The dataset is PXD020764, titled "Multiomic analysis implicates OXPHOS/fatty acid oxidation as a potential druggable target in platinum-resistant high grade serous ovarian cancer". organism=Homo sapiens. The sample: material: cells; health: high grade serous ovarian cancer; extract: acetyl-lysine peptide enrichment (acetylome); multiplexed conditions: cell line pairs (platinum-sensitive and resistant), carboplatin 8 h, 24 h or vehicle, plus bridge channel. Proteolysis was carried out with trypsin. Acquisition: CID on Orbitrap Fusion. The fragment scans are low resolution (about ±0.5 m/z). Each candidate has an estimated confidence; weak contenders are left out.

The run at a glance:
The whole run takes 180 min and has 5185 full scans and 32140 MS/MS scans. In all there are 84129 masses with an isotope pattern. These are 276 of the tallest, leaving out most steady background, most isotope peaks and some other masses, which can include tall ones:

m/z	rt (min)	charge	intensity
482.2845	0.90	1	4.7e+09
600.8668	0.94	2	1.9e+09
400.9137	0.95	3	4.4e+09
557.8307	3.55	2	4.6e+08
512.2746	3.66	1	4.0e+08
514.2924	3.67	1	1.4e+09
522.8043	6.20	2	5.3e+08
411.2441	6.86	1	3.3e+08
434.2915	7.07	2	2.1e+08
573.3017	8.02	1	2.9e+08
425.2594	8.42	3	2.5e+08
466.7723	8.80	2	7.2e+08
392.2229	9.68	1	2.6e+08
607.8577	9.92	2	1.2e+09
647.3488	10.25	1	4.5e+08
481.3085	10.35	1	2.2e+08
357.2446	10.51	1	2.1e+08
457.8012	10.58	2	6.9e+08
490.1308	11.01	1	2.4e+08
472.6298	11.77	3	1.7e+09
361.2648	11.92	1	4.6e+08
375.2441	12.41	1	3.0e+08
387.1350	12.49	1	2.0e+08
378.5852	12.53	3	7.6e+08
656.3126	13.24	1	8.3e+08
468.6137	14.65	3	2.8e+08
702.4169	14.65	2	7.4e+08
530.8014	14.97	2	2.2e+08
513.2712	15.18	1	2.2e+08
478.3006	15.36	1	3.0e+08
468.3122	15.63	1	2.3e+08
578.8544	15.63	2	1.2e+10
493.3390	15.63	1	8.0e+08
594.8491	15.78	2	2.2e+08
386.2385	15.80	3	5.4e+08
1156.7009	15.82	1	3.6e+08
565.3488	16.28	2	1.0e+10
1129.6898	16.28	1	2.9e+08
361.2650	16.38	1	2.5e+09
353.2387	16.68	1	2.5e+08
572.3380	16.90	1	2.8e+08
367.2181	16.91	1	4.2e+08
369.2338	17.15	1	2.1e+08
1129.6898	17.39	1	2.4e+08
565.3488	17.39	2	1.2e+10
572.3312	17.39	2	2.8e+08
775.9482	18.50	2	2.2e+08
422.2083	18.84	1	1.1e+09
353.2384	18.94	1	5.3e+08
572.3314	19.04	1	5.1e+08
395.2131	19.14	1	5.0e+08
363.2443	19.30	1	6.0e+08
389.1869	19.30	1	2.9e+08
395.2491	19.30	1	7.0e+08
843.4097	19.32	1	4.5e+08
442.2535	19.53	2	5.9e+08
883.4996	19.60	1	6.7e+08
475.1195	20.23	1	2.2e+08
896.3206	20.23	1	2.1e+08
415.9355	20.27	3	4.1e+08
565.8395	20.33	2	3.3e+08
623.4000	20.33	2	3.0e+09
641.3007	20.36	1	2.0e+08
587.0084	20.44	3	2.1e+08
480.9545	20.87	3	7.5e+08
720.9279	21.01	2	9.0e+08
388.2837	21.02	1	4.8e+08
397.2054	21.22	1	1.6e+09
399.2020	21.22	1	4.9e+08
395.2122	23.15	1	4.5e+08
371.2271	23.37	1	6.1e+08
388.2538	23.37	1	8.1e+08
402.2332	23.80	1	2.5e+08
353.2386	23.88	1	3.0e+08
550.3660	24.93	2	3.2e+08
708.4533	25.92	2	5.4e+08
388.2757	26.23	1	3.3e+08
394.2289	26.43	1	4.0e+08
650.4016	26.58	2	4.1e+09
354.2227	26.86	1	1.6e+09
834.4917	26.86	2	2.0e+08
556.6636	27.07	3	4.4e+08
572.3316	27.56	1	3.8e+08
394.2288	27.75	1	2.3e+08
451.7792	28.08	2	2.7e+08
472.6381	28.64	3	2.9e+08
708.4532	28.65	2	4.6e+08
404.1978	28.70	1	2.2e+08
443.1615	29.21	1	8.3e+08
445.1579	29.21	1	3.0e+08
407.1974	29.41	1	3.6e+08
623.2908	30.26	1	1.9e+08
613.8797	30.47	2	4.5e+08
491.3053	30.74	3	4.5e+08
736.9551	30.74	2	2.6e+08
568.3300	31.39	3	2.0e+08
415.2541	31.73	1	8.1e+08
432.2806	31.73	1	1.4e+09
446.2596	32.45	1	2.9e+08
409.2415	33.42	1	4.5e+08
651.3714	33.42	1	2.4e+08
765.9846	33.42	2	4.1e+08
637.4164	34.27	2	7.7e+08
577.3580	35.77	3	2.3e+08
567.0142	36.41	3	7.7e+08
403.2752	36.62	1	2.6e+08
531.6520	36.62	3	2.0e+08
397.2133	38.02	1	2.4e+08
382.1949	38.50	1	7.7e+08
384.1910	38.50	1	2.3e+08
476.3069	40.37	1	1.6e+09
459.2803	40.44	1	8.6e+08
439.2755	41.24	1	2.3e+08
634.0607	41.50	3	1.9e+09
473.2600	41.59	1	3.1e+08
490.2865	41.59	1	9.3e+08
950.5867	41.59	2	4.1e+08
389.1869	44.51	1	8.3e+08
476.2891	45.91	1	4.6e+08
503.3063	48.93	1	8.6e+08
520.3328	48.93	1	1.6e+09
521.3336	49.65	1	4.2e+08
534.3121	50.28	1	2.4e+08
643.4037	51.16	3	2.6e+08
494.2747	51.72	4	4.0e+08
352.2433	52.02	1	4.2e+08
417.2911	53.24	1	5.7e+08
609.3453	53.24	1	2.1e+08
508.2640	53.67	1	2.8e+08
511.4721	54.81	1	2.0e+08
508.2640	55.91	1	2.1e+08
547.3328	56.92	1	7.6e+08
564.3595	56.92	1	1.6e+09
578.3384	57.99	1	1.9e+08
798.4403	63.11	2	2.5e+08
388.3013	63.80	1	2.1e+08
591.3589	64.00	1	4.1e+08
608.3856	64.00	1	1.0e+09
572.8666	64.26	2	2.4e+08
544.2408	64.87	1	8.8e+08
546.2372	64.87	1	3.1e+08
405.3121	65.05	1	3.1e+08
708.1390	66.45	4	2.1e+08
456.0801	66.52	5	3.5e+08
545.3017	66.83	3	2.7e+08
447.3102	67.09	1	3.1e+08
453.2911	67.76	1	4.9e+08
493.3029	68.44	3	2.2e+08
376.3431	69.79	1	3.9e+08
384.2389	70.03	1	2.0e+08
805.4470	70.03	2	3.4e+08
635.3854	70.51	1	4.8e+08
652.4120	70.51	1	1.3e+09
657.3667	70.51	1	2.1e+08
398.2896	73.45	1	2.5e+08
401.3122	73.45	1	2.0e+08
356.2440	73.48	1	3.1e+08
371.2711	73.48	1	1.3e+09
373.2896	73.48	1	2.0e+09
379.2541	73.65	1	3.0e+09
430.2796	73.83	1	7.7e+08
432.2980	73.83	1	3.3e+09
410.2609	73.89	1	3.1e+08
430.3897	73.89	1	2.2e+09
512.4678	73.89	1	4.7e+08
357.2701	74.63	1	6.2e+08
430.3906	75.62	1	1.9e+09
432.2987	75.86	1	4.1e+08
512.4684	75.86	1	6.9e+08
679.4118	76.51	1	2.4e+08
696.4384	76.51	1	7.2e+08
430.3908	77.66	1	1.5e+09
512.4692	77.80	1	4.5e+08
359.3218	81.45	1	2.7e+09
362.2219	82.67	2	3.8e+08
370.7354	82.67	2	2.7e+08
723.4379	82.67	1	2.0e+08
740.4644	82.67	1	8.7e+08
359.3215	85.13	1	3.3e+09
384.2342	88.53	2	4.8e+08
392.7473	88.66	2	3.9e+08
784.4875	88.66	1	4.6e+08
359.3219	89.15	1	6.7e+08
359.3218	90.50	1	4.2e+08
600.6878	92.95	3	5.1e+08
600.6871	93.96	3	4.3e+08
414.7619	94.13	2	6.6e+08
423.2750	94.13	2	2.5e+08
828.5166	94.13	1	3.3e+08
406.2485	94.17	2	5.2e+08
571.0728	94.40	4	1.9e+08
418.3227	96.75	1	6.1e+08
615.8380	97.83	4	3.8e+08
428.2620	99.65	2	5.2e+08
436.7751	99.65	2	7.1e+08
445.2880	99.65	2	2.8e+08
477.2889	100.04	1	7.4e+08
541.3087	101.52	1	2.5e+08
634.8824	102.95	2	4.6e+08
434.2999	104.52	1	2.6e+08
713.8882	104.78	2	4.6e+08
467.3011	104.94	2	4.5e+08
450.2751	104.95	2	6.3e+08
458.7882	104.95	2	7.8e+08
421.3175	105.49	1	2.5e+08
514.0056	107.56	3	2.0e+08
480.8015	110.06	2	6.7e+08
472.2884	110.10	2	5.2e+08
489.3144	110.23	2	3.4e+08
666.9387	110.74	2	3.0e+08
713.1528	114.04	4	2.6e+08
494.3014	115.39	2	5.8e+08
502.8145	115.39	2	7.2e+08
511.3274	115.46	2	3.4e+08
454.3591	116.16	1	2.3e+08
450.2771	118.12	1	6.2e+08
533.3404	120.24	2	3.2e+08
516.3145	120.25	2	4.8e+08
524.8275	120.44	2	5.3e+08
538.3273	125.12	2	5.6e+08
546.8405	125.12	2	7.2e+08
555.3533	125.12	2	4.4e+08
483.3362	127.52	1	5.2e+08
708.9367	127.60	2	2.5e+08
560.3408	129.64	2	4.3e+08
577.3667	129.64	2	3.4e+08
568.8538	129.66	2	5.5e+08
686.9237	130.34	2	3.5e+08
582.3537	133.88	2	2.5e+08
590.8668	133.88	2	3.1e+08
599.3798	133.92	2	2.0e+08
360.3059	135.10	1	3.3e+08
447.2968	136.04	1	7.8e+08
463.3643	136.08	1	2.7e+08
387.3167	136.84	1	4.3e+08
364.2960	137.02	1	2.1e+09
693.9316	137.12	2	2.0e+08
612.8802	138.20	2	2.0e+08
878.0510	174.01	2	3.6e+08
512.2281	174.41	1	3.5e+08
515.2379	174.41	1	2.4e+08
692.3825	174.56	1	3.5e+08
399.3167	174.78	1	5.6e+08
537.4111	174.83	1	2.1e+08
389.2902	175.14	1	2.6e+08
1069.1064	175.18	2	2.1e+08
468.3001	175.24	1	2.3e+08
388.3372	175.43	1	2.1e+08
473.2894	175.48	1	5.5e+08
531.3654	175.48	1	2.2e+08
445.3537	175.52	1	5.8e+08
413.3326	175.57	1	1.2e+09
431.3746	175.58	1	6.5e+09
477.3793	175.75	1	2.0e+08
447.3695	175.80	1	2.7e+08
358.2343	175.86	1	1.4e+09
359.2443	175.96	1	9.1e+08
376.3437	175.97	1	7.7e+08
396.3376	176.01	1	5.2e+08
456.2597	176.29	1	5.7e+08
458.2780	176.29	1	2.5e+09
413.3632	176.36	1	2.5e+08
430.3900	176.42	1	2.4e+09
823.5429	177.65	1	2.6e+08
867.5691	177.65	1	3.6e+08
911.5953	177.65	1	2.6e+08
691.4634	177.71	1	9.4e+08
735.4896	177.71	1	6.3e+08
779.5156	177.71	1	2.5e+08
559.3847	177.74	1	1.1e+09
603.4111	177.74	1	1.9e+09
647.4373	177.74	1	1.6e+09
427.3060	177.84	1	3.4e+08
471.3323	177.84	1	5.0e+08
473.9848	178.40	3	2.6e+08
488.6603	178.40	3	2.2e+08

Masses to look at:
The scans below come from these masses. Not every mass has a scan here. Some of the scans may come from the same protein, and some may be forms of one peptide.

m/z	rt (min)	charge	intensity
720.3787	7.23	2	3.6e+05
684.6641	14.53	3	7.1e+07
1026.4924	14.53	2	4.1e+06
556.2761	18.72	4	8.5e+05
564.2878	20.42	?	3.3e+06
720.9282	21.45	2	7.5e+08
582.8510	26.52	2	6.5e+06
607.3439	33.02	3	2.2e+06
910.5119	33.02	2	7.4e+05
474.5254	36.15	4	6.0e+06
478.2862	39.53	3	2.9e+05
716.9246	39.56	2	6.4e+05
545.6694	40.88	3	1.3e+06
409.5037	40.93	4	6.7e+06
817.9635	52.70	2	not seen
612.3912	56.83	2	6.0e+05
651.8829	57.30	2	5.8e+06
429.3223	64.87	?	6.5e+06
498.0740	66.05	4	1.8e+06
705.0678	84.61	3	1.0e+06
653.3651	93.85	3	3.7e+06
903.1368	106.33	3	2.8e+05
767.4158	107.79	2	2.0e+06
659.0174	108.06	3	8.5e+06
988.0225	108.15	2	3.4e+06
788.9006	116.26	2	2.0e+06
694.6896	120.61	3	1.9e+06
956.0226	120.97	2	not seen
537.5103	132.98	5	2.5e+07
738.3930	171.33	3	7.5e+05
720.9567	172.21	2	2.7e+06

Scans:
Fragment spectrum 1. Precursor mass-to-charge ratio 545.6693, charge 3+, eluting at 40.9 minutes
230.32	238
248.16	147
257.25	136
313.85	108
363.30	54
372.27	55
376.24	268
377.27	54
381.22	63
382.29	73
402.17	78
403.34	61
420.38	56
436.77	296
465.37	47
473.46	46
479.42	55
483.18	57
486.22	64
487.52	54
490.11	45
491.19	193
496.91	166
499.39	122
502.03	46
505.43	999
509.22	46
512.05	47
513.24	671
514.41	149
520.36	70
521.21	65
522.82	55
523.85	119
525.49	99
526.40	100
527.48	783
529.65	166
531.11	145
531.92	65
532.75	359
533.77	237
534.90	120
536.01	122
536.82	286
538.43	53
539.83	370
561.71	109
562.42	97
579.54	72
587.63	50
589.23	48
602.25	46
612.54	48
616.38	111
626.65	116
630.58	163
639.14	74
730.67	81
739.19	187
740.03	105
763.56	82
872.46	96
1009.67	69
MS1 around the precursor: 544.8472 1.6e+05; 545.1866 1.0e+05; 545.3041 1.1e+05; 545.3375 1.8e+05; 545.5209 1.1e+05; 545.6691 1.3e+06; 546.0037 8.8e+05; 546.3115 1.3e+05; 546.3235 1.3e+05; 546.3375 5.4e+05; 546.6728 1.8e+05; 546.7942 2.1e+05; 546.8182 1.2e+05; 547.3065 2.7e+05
Ion assignments:
y1: 376.24
y2: 513.24
y2++: 257.25
y3: 626.65
y3++: 313.85
y4: 763.56
y4++: 382.29
b2: 499.39
b3: 612.54
b4++: 372.27
b5: 872.46
b5++: 436.77
b6: 1009.67
b6++: 505.43
b7++: 561.71
b8++: 630.58
y8-H2O++: 616.38
precursor-H2O+++: 539.83
y1 M+1: 377.27
y2 M+1: 514.41
Sequence: (+229.16)-RILMEHIHK(+229.16)
Estimated confidence: confident
Other contenders: none in contention

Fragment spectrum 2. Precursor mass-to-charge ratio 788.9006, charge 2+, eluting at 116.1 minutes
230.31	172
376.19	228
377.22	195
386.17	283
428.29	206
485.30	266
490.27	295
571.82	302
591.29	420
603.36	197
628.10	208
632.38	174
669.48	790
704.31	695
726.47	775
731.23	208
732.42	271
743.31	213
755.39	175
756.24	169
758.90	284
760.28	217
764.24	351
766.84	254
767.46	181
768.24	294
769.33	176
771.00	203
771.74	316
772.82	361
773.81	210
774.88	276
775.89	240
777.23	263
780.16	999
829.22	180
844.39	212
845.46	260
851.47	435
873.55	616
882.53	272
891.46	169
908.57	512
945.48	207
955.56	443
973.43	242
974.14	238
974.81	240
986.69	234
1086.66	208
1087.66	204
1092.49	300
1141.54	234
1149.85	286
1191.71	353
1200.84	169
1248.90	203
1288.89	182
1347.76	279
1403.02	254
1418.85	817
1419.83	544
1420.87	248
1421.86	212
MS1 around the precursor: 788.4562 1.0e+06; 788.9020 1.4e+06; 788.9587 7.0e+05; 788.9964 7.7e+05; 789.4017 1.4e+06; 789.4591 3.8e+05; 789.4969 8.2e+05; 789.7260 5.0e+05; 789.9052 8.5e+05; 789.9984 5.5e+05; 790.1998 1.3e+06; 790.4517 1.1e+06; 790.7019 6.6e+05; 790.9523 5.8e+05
Ion assignments:
y6: 945.48
y7: 1092.49
y8: 1191.71
b2: 386.17
b3: 485.30
b4: 632.38
b6: 955.56
b7: 1141.54
precursor-H2O++: 780.16
Sequence: (+229.16)-GVVFC(+57.02)YWFNR
Estimated confidence: confident
Other contenders: none in contention

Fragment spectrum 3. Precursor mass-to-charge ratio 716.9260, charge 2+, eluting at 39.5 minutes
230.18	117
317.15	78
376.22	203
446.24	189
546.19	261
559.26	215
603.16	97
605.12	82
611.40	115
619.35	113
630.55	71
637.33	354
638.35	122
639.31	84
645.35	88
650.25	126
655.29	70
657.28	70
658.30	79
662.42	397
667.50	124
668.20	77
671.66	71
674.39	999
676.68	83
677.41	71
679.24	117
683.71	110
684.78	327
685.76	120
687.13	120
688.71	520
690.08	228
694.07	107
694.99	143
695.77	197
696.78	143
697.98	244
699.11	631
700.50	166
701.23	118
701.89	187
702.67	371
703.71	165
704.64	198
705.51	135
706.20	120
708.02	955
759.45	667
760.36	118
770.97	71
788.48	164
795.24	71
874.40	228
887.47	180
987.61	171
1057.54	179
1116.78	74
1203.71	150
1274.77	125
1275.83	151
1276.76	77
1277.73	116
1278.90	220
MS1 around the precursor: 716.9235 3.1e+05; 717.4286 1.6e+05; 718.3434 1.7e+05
Ion assignments:
y1: 376.22
y3: 645.35
y4: 759.45
y5: 874.40
y6: 987.61
y7: 1116.78
b1: 317.15
b2: 446.24
b3: 559.26
b4: 674.39
b5: 788.48
b6: 887.47
b7: 1057.54
b4-NH3: 657.28
precursor-H2O++: 708.02
y4 M+1: 760.36
Sequence: (+229.16)-SEIDNVK(+42.01)K(+229.16)
Estimated confidence: confident
Other contenders: none in contention

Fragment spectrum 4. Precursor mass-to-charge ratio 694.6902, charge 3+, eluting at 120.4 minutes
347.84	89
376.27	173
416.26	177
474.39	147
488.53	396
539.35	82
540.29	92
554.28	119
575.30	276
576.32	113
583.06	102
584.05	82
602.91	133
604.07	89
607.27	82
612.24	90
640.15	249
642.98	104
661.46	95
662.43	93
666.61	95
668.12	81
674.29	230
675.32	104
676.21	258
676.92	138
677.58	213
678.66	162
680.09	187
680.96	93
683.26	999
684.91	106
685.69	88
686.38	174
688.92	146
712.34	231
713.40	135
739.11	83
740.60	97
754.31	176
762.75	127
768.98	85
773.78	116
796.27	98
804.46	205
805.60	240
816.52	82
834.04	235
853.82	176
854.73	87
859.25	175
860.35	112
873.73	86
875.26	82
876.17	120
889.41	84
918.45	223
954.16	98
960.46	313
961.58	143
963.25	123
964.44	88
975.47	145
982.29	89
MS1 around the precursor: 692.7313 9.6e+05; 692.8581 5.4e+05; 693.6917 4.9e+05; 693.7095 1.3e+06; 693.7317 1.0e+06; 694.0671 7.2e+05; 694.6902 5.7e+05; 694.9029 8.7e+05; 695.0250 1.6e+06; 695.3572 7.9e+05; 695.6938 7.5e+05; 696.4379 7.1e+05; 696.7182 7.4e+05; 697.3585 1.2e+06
Ion assignments:
y3: 474.39
y4: 575.30
y5: 712.34
y7: 960.46
y8++: 554.28
y9++: 583.06
y13++: 834.04
b1: 416.26
b4: 804.46
b5: 918.45
b6: 975.47
b6++: 488.53
b8++: 612.24
b10++: 754.31
y4 M+1: 576.32
y5 M+1: 713.40
y7 M+1: 961.58
Sequence: (+229.16)-WPYQNGFTFHTWLR
Estimated confidence: confident
Other contenders: none in contention

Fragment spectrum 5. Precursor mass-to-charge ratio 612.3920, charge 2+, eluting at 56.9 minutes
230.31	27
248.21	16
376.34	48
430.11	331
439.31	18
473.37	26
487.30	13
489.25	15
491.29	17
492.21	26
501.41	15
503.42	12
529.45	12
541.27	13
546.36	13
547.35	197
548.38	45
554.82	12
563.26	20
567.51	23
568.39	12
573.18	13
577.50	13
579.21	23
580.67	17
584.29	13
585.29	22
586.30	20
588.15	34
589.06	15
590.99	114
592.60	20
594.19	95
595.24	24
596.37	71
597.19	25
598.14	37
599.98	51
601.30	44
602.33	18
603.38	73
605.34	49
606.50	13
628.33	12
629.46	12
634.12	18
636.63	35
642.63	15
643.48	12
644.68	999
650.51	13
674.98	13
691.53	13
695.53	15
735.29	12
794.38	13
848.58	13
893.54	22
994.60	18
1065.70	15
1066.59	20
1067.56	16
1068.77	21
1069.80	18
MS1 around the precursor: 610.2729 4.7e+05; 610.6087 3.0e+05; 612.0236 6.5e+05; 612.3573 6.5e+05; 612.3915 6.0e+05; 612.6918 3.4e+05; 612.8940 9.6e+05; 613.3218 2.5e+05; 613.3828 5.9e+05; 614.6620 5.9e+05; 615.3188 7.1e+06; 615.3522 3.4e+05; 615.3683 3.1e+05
Ion assignments:
y1: 376.34
b2: 430.11
b4: 588.15
a3: 473.37
precursor-H2O++: 603.38
b4 M+1: 589.06
Sequence: (+229.16)-SLASFIK(+229.16)
Estimated confidence: unlikely
Other contenders: none in contention

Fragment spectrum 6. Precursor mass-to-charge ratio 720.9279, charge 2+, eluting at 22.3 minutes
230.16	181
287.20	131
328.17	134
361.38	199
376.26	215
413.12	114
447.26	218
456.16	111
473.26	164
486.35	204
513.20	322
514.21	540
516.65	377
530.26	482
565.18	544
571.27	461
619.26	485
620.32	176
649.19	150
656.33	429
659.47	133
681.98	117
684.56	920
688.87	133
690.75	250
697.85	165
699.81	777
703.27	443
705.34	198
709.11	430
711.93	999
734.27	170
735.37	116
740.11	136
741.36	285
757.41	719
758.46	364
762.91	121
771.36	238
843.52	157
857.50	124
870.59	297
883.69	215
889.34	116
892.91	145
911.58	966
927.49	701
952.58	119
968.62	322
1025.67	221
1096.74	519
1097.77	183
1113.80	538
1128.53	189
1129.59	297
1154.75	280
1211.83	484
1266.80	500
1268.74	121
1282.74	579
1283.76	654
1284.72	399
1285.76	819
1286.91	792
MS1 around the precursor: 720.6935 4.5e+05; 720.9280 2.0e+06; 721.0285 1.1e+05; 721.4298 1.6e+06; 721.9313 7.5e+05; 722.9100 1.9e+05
Ion assignments:
y5: 513.20
y8: 952.58
y10: 1096.74
b7: 1025.67
b10: 1266.80
y3-NH3: 328.17
b5-NH3: 741.36
precursor-H2O++: 711.93
y10 M+1: 1097.77
Sequence: (+229.16)-DSGRLK(+42.01)PALGR
Estimated confidence: likely
Other contenders: none in contention

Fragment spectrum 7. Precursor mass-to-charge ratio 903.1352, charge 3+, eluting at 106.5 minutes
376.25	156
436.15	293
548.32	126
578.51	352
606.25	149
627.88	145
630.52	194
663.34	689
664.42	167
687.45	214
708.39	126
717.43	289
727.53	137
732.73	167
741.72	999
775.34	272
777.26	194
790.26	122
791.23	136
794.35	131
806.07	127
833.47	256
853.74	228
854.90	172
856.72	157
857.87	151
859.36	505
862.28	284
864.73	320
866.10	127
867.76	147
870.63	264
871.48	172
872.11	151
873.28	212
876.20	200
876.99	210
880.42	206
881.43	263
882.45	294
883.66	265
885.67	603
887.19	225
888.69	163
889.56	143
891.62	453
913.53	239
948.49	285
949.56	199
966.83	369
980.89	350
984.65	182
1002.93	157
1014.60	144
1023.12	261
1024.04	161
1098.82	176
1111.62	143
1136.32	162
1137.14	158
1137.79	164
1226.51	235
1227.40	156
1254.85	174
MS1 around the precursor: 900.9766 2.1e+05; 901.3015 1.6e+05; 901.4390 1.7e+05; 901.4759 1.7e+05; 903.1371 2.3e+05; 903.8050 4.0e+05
Ion assignments:
y3: 436.15
y4: 606.25
y5: 663.34
y7: 833.47
y8: 948.49
y9: 1111.62
y10: 1226.51
y12++: 727.53
b4: 630.52
b5: 717.43
b7: 913.53
b8: 984.65
b10++: 578.51
b11++: 627.88
b13++: 741.72
b15++: 880.42
b17++: 966.83
b18++: 1023.12
y5 M+1: 664.42
y8 M+1: 949.56
y10 M+1: 1227.40
Sequence: (+229.16)-SVLTSPVANGVNLDYDGLGK(+42.01)TC(+57.02)R
Estimated confidence: confident
Other contenders: none in contention

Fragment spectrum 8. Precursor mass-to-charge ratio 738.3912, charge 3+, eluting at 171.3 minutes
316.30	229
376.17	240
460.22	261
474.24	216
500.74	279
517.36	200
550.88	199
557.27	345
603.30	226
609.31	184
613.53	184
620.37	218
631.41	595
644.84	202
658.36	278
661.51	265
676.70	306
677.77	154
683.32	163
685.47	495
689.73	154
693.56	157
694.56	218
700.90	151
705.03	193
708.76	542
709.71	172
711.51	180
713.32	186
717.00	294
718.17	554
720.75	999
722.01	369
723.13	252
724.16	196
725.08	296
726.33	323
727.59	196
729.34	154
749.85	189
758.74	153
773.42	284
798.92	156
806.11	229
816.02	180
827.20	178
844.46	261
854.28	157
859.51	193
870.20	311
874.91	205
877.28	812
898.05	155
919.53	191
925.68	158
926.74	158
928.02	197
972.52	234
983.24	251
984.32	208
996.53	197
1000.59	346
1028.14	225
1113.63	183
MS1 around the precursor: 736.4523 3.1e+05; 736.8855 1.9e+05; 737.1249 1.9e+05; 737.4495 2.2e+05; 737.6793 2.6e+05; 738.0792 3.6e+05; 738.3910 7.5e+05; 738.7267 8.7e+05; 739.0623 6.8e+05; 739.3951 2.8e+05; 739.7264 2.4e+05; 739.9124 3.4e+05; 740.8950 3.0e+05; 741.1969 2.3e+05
Ion assignments:
y4: 474.24
y5: 603.30
y6: 773.42
y7: 844.46
y8: 972.52
y9++: 550.88
b7: 1000.59
b8: 1113.63
b8++: 557.27
b11++: 720.75
b12++: 806.11
b14++: 928.02
b10++ or b4: 685.47
Sequence: (+229.16)-LNDLEDALQQAK(+42.01)EDLAR
Estimated confidence: confident
Other contenders: none in contention

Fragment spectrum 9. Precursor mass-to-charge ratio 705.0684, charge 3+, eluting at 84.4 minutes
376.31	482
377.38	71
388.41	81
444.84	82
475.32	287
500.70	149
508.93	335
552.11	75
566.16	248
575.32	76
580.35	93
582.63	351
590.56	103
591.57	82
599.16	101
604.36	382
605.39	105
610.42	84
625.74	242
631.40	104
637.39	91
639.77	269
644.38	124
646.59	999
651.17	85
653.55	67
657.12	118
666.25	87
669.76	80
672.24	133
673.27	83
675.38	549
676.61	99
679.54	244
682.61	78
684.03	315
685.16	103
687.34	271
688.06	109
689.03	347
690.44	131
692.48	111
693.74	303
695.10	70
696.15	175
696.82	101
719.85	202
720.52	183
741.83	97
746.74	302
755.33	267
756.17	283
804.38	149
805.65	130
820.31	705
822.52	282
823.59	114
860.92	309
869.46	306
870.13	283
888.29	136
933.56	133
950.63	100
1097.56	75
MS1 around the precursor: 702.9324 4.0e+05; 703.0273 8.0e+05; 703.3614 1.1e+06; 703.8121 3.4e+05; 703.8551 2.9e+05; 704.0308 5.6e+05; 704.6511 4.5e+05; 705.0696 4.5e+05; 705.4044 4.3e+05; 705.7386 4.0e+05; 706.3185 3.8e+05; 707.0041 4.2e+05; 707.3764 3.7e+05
Ion assignments:
y1: 376.31
y2: 475.32
y3: 604.36
y4: 675.38
y5: 822.52
y6: 950.63
y7: 1097.56
b3: 575.32
b5++: 388.41
b6++: 444.84
b7++: 508.93
b8++: 582.63
b9++: 646.59
b10++: 719.85
b11++: 755.33
b12++: 820.31
b13++: 869.46
b9-H2O++: 637.39
y1 M+1: 377.38
y3 M+1: 605.39
y5 M+1: 823.59
Sequence: (+229.16)-HAHSILQFQFAEVK(+229.16)
Estimated confidence: confident
Other contenders: none in contention

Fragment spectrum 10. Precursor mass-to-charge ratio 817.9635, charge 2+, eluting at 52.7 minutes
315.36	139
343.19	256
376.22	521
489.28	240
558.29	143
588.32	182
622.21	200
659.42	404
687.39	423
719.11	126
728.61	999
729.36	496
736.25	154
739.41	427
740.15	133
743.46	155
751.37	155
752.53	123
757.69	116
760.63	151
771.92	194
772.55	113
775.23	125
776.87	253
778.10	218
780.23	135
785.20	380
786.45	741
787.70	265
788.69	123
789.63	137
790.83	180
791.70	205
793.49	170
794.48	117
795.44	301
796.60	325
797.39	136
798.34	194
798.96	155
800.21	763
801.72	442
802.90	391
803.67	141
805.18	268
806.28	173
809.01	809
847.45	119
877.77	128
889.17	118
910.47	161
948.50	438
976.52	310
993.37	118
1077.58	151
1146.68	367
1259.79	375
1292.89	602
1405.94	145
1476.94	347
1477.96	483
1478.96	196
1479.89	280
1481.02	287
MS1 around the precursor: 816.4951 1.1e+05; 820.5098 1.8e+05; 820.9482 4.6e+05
Ion assignments:
y1: 376.22
y2: 489.28
y3: 659.42
y5: 948.50
y6: 1077.58
y8: 1292.89
b1: 343.19
b3: 558.29
b4: 687.39
b5: 847.45
b6: 976.52
b7: 1146.68
b8: 1259.79
a1: 315.36
precursor-H2O++: 809.01
Sequence: (+229.16)-LSQEC(+57.02)EK(+42.01)LK(+229.16)
Estimated confidence: confident
Other contenders: none in contention

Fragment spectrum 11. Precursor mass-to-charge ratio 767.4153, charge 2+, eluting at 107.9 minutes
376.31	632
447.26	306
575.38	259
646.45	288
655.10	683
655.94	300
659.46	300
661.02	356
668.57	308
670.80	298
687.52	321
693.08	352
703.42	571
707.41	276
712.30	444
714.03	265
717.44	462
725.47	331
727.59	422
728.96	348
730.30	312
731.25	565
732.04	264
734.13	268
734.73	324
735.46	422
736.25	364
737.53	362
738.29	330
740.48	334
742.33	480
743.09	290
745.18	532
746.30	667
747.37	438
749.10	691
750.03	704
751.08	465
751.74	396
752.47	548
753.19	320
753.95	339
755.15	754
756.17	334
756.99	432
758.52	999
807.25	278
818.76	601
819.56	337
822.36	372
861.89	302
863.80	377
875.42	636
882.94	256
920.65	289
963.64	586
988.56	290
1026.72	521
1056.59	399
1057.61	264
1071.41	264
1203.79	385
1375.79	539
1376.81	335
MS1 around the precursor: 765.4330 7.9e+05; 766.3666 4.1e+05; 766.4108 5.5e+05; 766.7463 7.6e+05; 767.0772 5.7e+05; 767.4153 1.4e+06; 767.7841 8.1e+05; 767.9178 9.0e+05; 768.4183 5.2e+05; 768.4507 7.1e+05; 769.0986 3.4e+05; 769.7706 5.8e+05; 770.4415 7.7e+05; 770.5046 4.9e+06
Ion assignments:
y6: 659.46
y7: 822.36
y9: 1056.59
y10: 1203.79
b4: 712.30
b5: 875.42
b6: 988.56
precursor-H2O++: 758.52
Sequence: (+229.16)-TFSFYLSNIGR
Estimated confidence: probable
Other contenders: none in contention

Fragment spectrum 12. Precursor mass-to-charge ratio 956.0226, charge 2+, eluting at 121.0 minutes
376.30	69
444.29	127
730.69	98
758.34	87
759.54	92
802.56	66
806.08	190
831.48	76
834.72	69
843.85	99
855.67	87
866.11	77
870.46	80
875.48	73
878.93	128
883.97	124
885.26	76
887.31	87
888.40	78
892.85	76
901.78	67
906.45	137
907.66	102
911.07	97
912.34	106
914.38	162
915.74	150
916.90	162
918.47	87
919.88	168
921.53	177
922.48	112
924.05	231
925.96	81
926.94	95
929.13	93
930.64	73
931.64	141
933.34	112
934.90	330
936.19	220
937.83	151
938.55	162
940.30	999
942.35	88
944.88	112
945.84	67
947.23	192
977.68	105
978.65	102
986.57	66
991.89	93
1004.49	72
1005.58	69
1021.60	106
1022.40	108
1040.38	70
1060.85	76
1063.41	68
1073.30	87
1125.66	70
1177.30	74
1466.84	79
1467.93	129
Ion assignments:
y3: 444.29
y7: 906.45
y8: 977.68
b6: 933.34
b7: 1004.49
b11: 1466.84
y6-NH3: 802.56
b7-H2O: 986.57
a5: 758.34
Sequence: (+229.16)-SLNNQFASFIDK(+42.01)VR picked at isotope +1
Estimated confidence: possible
Other contenders: none in contention

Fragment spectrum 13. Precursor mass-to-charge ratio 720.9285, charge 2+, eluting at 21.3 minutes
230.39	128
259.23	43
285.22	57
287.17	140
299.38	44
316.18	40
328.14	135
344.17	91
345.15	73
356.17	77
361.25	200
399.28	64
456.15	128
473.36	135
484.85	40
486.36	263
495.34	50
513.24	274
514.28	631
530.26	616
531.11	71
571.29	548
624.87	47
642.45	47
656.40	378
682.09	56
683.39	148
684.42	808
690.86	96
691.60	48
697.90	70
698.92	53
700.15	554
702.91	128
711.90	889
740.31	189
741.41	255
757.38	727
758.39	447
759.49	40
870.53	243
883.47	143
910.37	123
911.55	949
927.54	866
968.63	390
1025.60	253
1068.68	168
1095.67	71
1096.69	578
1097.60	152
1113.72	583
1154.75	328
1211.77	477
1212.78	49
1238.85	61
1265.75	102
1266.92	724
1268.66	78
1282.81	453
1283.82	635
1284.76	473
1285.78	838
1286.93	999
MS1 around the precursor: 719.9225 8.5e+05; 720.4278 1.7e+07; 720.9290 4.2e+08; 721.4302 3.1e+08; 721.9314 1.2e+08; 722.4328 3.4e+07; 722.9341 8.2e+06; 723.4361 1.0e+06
Ion assignments:
y5: 513.24
y6: 683.39
y10: 1096.69
b7: 1025.60
b10: 1266.92
y3-NH3: 328.14
y4-NH3: 399.28
y5-H2O: 495.34
b5-H2O: 740.31
b5-NH3: 741.41
b6-H2O: 910.37
a8: 1068.68
a10: 1238.85
precursor-H2O++: 711.90
y10 M+1: 1097.60
Sequence: (+229.16)-DSGRLK(+42.01)PALGR
Estimated confidence: confident
Other contenders: none in contention

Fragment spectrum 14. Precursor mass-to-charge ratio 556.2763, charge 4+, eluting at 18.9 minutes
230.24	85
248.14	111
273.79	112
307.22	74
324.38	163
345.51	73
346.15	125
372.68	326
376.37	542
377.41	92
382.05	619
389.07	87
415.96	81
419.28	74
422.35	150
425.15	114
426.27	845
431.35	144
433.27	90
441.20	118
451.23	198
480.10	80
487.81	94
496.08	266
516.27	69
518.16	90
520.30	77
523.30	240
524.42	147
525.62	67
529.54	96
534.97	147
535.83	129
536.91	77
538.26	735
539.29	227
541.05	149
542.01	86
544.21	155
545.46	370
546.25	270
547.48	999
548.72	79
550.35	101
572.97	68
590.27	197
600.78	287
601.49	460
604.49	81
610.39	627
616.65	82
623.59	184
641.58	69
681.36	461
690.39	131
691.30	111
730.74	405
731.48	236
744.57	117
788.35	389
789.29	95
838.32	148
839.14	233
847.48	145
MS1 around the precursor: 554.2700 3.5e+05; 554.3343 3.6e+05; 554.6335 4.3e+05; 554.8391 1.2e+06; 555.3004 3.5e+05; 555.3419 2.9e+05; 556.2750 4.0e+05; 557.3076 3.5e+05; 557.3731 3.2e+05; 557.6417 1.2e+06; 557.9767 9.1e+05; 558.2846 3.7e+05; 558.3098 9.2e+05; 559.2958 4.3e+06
Ion assignments:
y1: 376.37
y3++: 324.38
y4++: 382.05
b10++: 681.36
b11++: 730.74
b12++: 788.35
b13++ or y12-H2O++: 839.14
y1 M+1: 377.41
Sequence: (+229.16)-RAAEDDEDDDVDTK(+42.01)K(+229.16)
Estimated confidence: probable
Other contenders: none in contention

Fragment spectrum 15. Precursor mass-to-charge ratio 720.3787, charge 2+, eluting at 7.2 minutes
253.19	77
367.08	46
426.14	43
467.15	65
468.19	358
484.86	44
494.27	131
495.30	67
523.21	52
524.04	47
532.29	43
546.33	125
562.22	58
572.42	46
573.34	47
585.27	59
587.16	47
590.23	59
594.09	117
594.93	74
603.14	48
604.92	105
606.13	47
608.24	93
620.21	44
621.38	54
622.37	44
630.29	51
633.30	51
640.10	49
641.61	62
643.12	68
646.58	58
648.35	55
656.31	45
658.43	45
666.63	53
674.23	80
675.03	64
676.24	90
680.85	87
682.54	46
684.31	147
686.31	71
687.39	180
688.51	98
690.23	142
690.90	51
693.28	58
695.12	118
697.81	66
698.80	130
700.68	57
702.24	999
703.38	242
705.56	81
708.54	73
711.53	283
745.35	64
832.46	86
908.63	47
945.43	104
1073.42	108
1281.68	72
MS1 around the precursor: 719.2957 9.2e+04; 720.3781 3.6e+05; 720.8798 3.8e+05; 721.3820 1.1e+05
Ion assignments:
y4: 532.29
y5: 695.12
y6: 832.46
y7: 945.43
y8: 1073.42
b1: 367.08
b3: 608.24
b4: 745.35
b7++: 604.92
b3-H2O: 590.23
a2: 467.15
precursor-H2O++: 711.53
Sequence: (+229.16)-HQIHYHYGR
Estimated confidence: confident
Other contenders: none in contention

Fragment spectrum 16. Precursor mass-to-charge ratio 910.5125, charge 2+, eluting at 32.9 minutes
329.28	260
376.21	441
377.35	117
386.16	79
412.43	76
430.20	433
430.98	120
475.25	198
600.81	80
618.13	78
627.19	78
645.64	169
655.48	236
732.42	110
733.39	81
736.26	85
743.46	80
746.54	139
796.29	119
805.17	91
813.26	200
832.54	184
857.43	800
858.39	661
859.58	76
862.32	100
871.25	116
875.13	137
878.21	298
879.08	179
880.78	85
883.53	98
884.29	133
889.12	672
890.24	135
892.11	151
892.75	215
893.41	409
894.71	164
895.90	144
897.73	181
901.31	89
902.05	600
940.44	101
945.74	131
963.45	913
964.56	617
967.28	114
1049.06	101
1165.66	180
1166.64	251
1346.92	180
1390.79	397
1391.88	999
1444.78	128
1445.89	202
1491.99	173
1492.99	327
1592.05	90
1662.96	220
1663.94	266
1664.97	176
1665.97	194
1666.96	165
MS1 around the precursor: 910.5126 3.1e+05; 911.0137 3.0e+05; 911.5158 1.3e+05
Ion assignments:
y1: 376.21
y2: 475.25
y3: 645.64
y4: 732.42
y7: 963.45
y9: 1165.66
y11: 1390.79
y12: 1491.99
y12++: 746.54
b1: 329.28
b2: 430.20
b4: 655.48
b6: 857.43
b12: 1444.78
b2-H2O: 412.43
precursor-H2O++: 901.31
y1 M+1: 377.35
y7 M+1: 964.56
Sequence: (+229.16)-VTPQSDGSSSK(+42.01)VK(+229.16)
Estimated confidence: confident
Other contenders: none in contention

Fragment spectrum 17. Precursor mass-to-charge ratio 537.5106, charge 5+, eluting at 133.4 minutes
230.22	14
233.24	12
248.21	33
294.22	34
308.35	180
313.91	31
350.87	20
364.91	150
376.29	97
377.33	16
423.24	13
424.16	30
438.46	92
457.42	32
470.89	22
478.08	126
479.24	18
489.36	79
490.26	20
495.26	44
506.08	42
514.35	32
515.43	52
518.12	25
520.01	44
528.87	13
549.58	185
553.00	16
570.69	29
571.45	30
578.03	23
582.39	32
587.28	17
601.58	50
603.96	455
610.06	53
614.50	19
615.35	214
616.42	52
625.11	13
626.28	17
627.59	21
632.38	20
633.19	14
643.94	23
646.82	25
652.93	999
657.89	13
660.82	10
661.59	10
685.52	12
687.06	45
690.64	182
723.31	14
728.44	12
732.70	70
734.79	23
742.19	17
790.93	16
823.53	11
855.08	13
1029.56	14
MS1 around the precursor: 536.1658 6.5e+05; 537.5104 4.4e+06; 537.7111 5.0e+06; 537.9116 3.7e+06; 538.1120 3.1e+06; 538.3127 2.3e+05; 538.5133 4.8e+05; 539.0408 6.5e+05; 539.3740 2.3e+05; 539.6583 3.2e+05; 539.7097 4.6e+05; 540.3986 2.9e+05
Ion assignments: no ion series assigned
Sequence: no confident match

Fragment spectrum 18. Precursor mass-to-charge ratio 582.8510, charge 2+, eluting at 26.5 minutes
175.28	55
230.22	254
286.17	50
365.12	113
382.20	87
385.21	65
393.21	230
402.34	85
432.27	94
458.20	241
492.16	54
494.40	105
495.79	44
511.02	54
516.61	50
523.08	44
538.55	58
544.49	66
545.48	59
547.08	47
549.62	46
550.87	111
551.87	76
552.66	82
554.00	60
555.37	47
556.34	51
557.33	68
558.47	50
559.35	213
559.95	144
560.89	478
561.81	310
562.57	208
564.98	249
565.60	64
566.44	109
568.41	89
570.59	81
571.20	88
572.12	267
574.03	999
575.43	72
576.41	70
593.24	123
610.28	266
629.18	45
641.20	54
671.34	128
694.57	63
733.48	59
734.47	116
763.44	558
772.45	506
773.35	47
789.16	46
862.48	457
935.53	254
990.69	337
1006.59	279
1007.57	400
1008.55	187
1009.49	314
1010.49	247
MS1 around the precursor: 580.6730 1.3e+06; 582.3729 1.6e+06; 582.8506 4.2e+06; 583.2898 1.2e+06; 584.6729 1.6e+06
Ion assignments:
y3: 402.34
y5: 671.34
y6: 772.45
b1: 393.21
b2: 494.40
b3: 593.24
b4: 763.44
b4++: 382.20
b5: 862.48
b6: 990.69
y2-NH3: 286.17
y3-NH3: 385.21
y4-NH3: 555.37
b3-H2O: 575.43
a1: 365.12
precursor-H2O++: 574.03
y6 M+1: 773.35
Sequence: (+229.16)-YTVK(+42.01)VQR
Estimated confidence: confident
Other contenders: none in contention

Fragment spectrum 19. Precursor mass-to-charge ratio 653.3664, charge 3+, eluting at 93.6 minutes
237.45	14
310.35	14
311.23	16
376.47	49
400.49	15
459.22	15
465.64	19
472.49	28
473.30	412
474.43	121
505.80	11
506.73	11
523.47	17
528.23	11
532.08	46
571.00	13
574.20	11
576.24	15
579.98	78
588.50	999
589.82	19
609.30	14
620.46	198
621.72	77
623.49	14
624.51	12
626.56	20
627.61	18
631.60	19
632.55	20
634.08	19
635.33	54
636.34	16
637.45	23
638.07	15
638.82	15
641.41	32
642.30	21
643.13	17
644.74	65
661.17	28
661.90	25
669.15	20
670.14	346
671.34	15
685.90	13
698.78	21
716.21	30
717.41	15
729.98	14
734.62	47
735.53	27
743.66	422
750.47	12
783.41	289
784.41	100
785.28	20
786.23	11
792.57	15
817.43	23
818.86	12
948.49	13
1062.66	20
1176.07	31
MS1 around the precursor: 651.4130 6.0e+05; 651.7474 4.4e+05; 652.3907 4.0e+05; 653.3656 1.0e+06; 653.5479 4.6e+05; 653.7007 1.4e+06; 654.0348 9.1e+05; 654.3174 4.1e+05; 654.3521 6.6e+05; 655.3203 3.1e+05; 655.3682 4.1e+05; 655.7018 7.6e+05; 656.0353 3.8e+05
Ion assignments:
y1: 376.47
y2: 473.30
y3: 620.46
y4: 783.41
y8++: 621.72
b5: 716.21
b6: 817.43
b8++: 532.08
b9++: 588.50
b10++: 670.14
b11++: 743.66
y2 M+1: 474.43
b5 M+1: 717.41
y4 M+1: 784.41
Sequence: (+229.16)-SAASK(+42.01)TMNIYFPK(+229.16)
Estimated confidence: confident
Other contenders: none in contention

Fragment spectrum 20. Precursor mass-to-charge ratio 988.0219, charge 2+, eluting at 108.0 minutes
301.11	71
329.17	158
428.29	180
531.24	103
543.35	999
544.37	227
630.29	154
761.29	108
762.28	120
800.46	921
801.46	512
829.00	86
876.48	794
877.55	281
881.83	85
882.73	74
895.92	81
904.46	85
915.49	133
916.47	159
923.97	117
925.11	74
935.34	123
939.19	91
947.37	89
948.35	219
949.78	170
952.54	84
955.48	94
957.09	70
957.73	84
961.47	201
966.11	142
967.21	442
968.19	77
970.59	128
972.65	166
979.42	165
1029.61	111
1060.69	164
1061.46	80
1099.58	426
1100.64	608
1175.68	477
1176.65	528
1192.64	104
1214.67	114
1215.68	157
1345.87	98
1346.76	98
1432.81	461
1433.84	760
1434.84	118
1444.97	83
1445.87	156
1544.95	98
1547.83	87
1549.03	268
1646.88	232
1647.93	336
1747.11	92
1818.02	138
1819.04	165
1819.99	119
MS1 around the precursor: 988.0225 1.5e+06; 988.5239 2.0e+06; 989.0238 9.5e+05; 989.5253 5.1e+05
Ion assignments:
y4: 531.24
y6: 800.46
y7: 915.49
y9: 1099.58
y10: 1214.67
y12: 1432.81
y13: 1547.83
y14: 1646.88
b1: 329.17
b2: 428.29
b3: 543.35
b5: 761.29
b6: 876.48
b7: 947.37
b8: 1060.69
b9: 1175.68
b11: 1444.97
a1: 301.11
y5 or b4: 630.29
y11 or b10: 1345.87
b3 M+1: 544.37
y6 M+1: 801.46
b6 M+1: 877.55
Sequence: (+229.16)-VVDSMDALDK(+42.01)VVQER
Estimated confidence: confident
Other contenders: none in contention

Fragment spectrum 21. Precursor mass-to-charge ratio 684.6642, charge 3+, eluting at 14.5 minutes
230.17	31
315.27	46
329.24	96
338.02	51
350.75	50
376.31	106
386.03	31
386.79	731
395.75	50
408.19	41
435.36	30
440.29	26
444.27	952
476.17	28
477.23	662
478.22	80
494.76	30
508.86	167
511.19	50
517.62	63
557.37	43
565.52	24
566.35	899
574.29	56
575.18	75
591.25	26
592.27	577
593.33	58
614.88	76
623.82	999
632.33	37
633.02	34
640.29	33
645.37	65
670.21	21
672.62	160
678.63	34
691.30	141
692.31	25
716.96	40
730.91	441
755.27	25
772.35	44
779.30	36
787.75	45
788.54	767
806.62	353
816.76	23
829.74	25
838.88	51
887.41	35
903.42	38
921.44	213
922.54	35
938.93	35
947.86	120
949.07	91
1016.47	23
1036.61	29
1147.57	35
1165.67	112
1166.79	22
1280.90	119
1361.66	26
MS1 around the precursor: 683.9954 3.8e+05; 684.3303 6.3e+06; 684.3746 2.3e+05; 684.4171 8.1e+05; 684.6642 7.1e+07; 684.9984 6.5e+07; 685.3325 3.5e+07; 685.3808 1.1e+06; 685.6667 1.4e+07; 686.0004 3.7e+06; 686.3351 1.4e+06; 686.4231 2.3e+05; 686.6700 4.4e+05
Against scan 14, the neutral mass is about 170.11 Da lighter. Shared peaks include that scan's b11++, b12++ and y1.
Ion assignments:
y1: 376.31
y2: 477.23
y3: 592.27
y4: 691.30
y5: 806.62
y6: 921.44
y7: 1036.61
y8: 1165.67
b4++: 329.24
b5: 772.35
b5++: 386.79
b6: 887.41
b6++: 444.27
b7: 1016.47
b7++: 508.86
b8++: 566.35
b9++: 623.82
b10: 1361.66
b11++: 730.91
b12++: 788.54
b13++: 838.88
y6-H2O: 903.42
y8-H2O: 1147.57
b2-NH3: 440.29
b10-H2O++: 672.62
y2 M+1: 478.22
y3 M+1: 593.33
y4 M+1: 692.31
y6 M+1: 922.54
y8 M+1: 1166.79
Sequence: (+229.16)-RAAEDDEDDDVDTK(+229.16)
Estimated confidence: confident
Other contenders: none in contention

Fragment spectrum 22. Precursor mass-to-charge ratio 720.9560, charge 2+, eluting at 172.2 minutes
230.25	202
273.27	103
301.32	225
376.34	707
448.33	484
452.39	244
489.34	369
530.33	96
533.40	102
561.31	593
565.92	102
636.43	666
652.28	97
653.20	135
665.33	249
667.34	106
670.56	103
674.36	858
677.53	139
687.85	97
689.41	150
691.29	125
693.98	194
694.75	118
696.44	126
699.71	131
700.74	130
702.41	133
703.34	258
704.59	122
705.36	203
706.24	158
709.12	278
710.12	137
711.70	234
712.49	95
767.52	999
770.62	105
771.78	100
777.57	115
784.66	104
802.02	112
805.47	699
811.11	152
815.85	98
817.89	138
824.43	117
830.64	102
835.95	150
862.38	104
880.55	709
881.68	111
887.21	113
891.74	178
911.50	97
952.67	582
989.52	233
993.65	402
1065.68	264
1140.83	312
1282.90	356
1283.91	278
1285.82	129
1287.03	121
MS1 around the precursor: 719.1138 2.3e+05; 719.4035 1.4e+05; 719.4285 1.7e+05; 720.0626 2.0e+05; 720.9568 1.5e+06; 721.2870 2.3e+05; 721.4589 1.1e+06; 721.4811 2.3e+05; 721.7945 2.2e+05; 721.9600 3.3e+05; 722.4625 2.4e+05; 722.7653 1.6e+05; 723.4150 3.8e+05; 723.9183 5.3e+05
Ion assignments:
y1: 376.34
y2: 489.34
y3: 636.43
y4: 767.52
y5: 880.55
y6: 993.65
y7: 1140.83
b1: 301.32
b2: 448.33
b3: 561.31
b4: 674.36
b5: 805.47
b6: 952.67
b7: 1065.68
a1: 273.27
a3: 533.40
y5 M+1: 881.68
Sequence: (+229.16)-AFLLMFIK(+229.16)
Estimated confidence: confident
Other contenders: none in contention

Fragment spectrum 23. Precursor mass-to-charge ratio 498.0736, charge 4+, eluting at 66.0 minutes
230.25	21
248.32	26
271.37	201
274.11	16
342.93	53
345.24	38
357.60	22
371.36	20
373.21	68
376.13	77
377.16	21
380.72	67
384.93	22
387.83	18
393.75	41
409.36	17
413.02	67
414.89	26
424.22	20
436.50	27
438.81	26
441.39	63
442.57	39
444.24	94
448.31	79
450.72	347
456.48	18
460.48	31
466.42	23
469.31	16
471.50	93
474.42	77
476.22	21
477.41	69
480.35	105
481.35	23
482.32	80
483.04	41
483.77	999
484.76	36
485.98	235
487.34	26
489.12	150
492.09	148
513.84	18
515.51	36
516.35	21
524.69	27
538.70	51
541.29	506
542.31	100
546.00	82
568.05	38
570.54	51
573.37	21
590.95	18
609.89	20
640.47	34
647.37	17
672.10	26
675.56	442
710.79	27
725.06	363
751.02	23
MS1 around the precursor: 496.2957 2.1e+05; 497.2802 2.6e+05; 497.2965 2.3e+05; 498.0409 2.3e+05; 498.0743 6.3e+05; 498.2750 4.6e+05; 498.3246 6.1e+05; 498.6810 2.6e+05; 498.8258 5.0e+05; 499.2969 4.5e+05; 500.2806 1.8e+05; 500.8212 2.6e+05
Ion assignments:
y2: 345.24
y3: 444.24
y4: 541.29
y4++: 271.37
y5: 640.47
y8++: 482.32
b8++: 675.56
b8+++: 450.72
b9++: 725.06
b9+++: 483.77
y4 M+1: 542.31
Sequence: (+229.16)-RK(+229.16)GPELPLVPVK(+42.01)R
Estimated confidence: confident
Other contenders: none in contention

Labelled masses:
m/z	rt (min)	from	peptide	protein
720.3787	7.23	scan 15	(+229.16)-HQIHYHYGR	IFIT5
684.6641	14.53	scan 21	(+229.16)-RAAEDDEDDDVDTK(+229.16)	PTMA
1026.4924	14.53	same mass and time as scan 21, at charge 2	(+229.16)-RAAEDDEDDDVDTK(+229.16)	PTMA
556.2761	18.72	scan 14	(+229.16)-RAAEDDEDDDVDTK(+42.01)K(+229.16)	PTMA
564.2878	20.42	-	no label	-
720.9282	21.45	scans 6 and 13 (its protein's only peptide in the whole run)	(+229.16)-DSGRLK(+42.01)PALGR	RAD51D (rests on one peptide)
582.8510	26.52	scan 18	(+229.16)-YTVK(+42.01)VQR	ATM
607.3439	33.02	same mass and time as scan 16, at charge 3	(+229.16)-VTPQSDGSSSK(+42.01)VK(+229.16)	HSPA4
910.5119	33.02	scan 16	(+229.16)-VTPQSDGSSSK(+42.01)VK(+229.16)	HSPA4
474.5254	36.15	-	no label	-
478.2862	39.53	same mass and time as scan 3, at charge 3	(+229.16)-SEIDNVK(+42.01)K(+229.16)	KRT1 (or a close relative), a contaminant
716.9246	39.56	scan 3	(+229.16)-SEIDNVK(+42.01)K(+229.16)	KRT1 (or a close relative), a contaminant
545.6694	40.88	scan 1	(+229.16)-RILMEHIHK(+229.16)	RPL19
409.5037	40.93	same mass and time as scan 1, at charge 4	(+229.16)-RILMEHIHK(+229.16)	RPL19
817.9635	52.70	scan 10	(+229.16)-LSQEC(+57.02)EK(+42.01)LK(+229.16)	HSPA4
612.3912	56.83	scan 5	(+229.16)-SLASFIK(+229.16) (only a guess)	ATM (or a close relative), if the peptide is right
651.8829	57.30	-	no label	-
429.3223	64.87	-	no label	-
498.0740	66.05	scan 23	(+229.16)-RK(+229.16)GPELPLVPVK(+42.01)R	SNRNP40
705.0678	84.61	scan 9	(+229.16)-HAHSILQFQFAEVK(+229.16)	LRRFIP1
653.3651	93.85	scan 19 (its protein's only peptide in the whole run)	(+229.16)-SAASK(+42.01)TMNIYFPK(+229.16)	PLAA (rests on one peptide)
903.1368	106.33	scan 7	(+229.16)-SVLTSPVANGVNLDYDGLGK(+42.01)TC(+57.02)R	KDM2A
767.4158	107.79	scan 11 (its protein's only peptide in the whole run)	(+229.16)-TFSFYLSNIGR	ELL (rests on one peptide)
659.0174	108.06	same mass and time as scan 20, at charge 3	(+229.16)-VVDSMDALDK(+42.01)VVQER	MRPL47
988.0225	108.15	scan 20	(+229.16)-VVDSMDALDK(+42.01)VVQER	MRPL47
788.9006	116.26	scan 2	(+229.16)-GVVFC(+57.02)YWFNR	GEMIN5
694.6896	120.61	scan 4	(+229.16)-WPYQNGFTFHTWLR	LRBA
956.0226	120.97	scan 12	(+229.16)-SLNNQFASFIDK(+42.01)VR picked at isotope +1 (only a guess)	KRT1 (or a close relative), a contaminant, if the peptide is right
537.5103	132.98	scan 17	no label	-
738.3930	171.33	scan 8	(+229.16)-LNDLEDALQQAK(+42.01)EDLAR	KRT1 (or a close relative), a contaminant
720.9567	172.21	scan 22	(+229.16)-AFLLMFIK(+229.16)	LRBA

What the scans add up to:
- Scans 3 and 8: 2 peptides of Keratin, type II cytoskeletal 1 (KRT1, P04264), a common contaminant. These scans cover residues 410-417 and 444-460 of its 644 residues. Scan 12 may belong here too.
- Scans 4 and 22: 2 peptides of Lipopolysaccharide-responsive and beige-like anchor protein (LRBA, P50851). These scans cover residues 225-238 and 656-663 of its 2863 residues.
- Scans 10 and 16: 2 peptides of Heat shock 70 kDa protein 4 (HSPA4, P34932). These scans cover residues 266-274 and 467-479 of its 840 residues.
- Scans 14 and 21: 2 peptides of Prothymosin alpha (PTMA, P06454). These scans cover residues 90-104 of its 111 residues.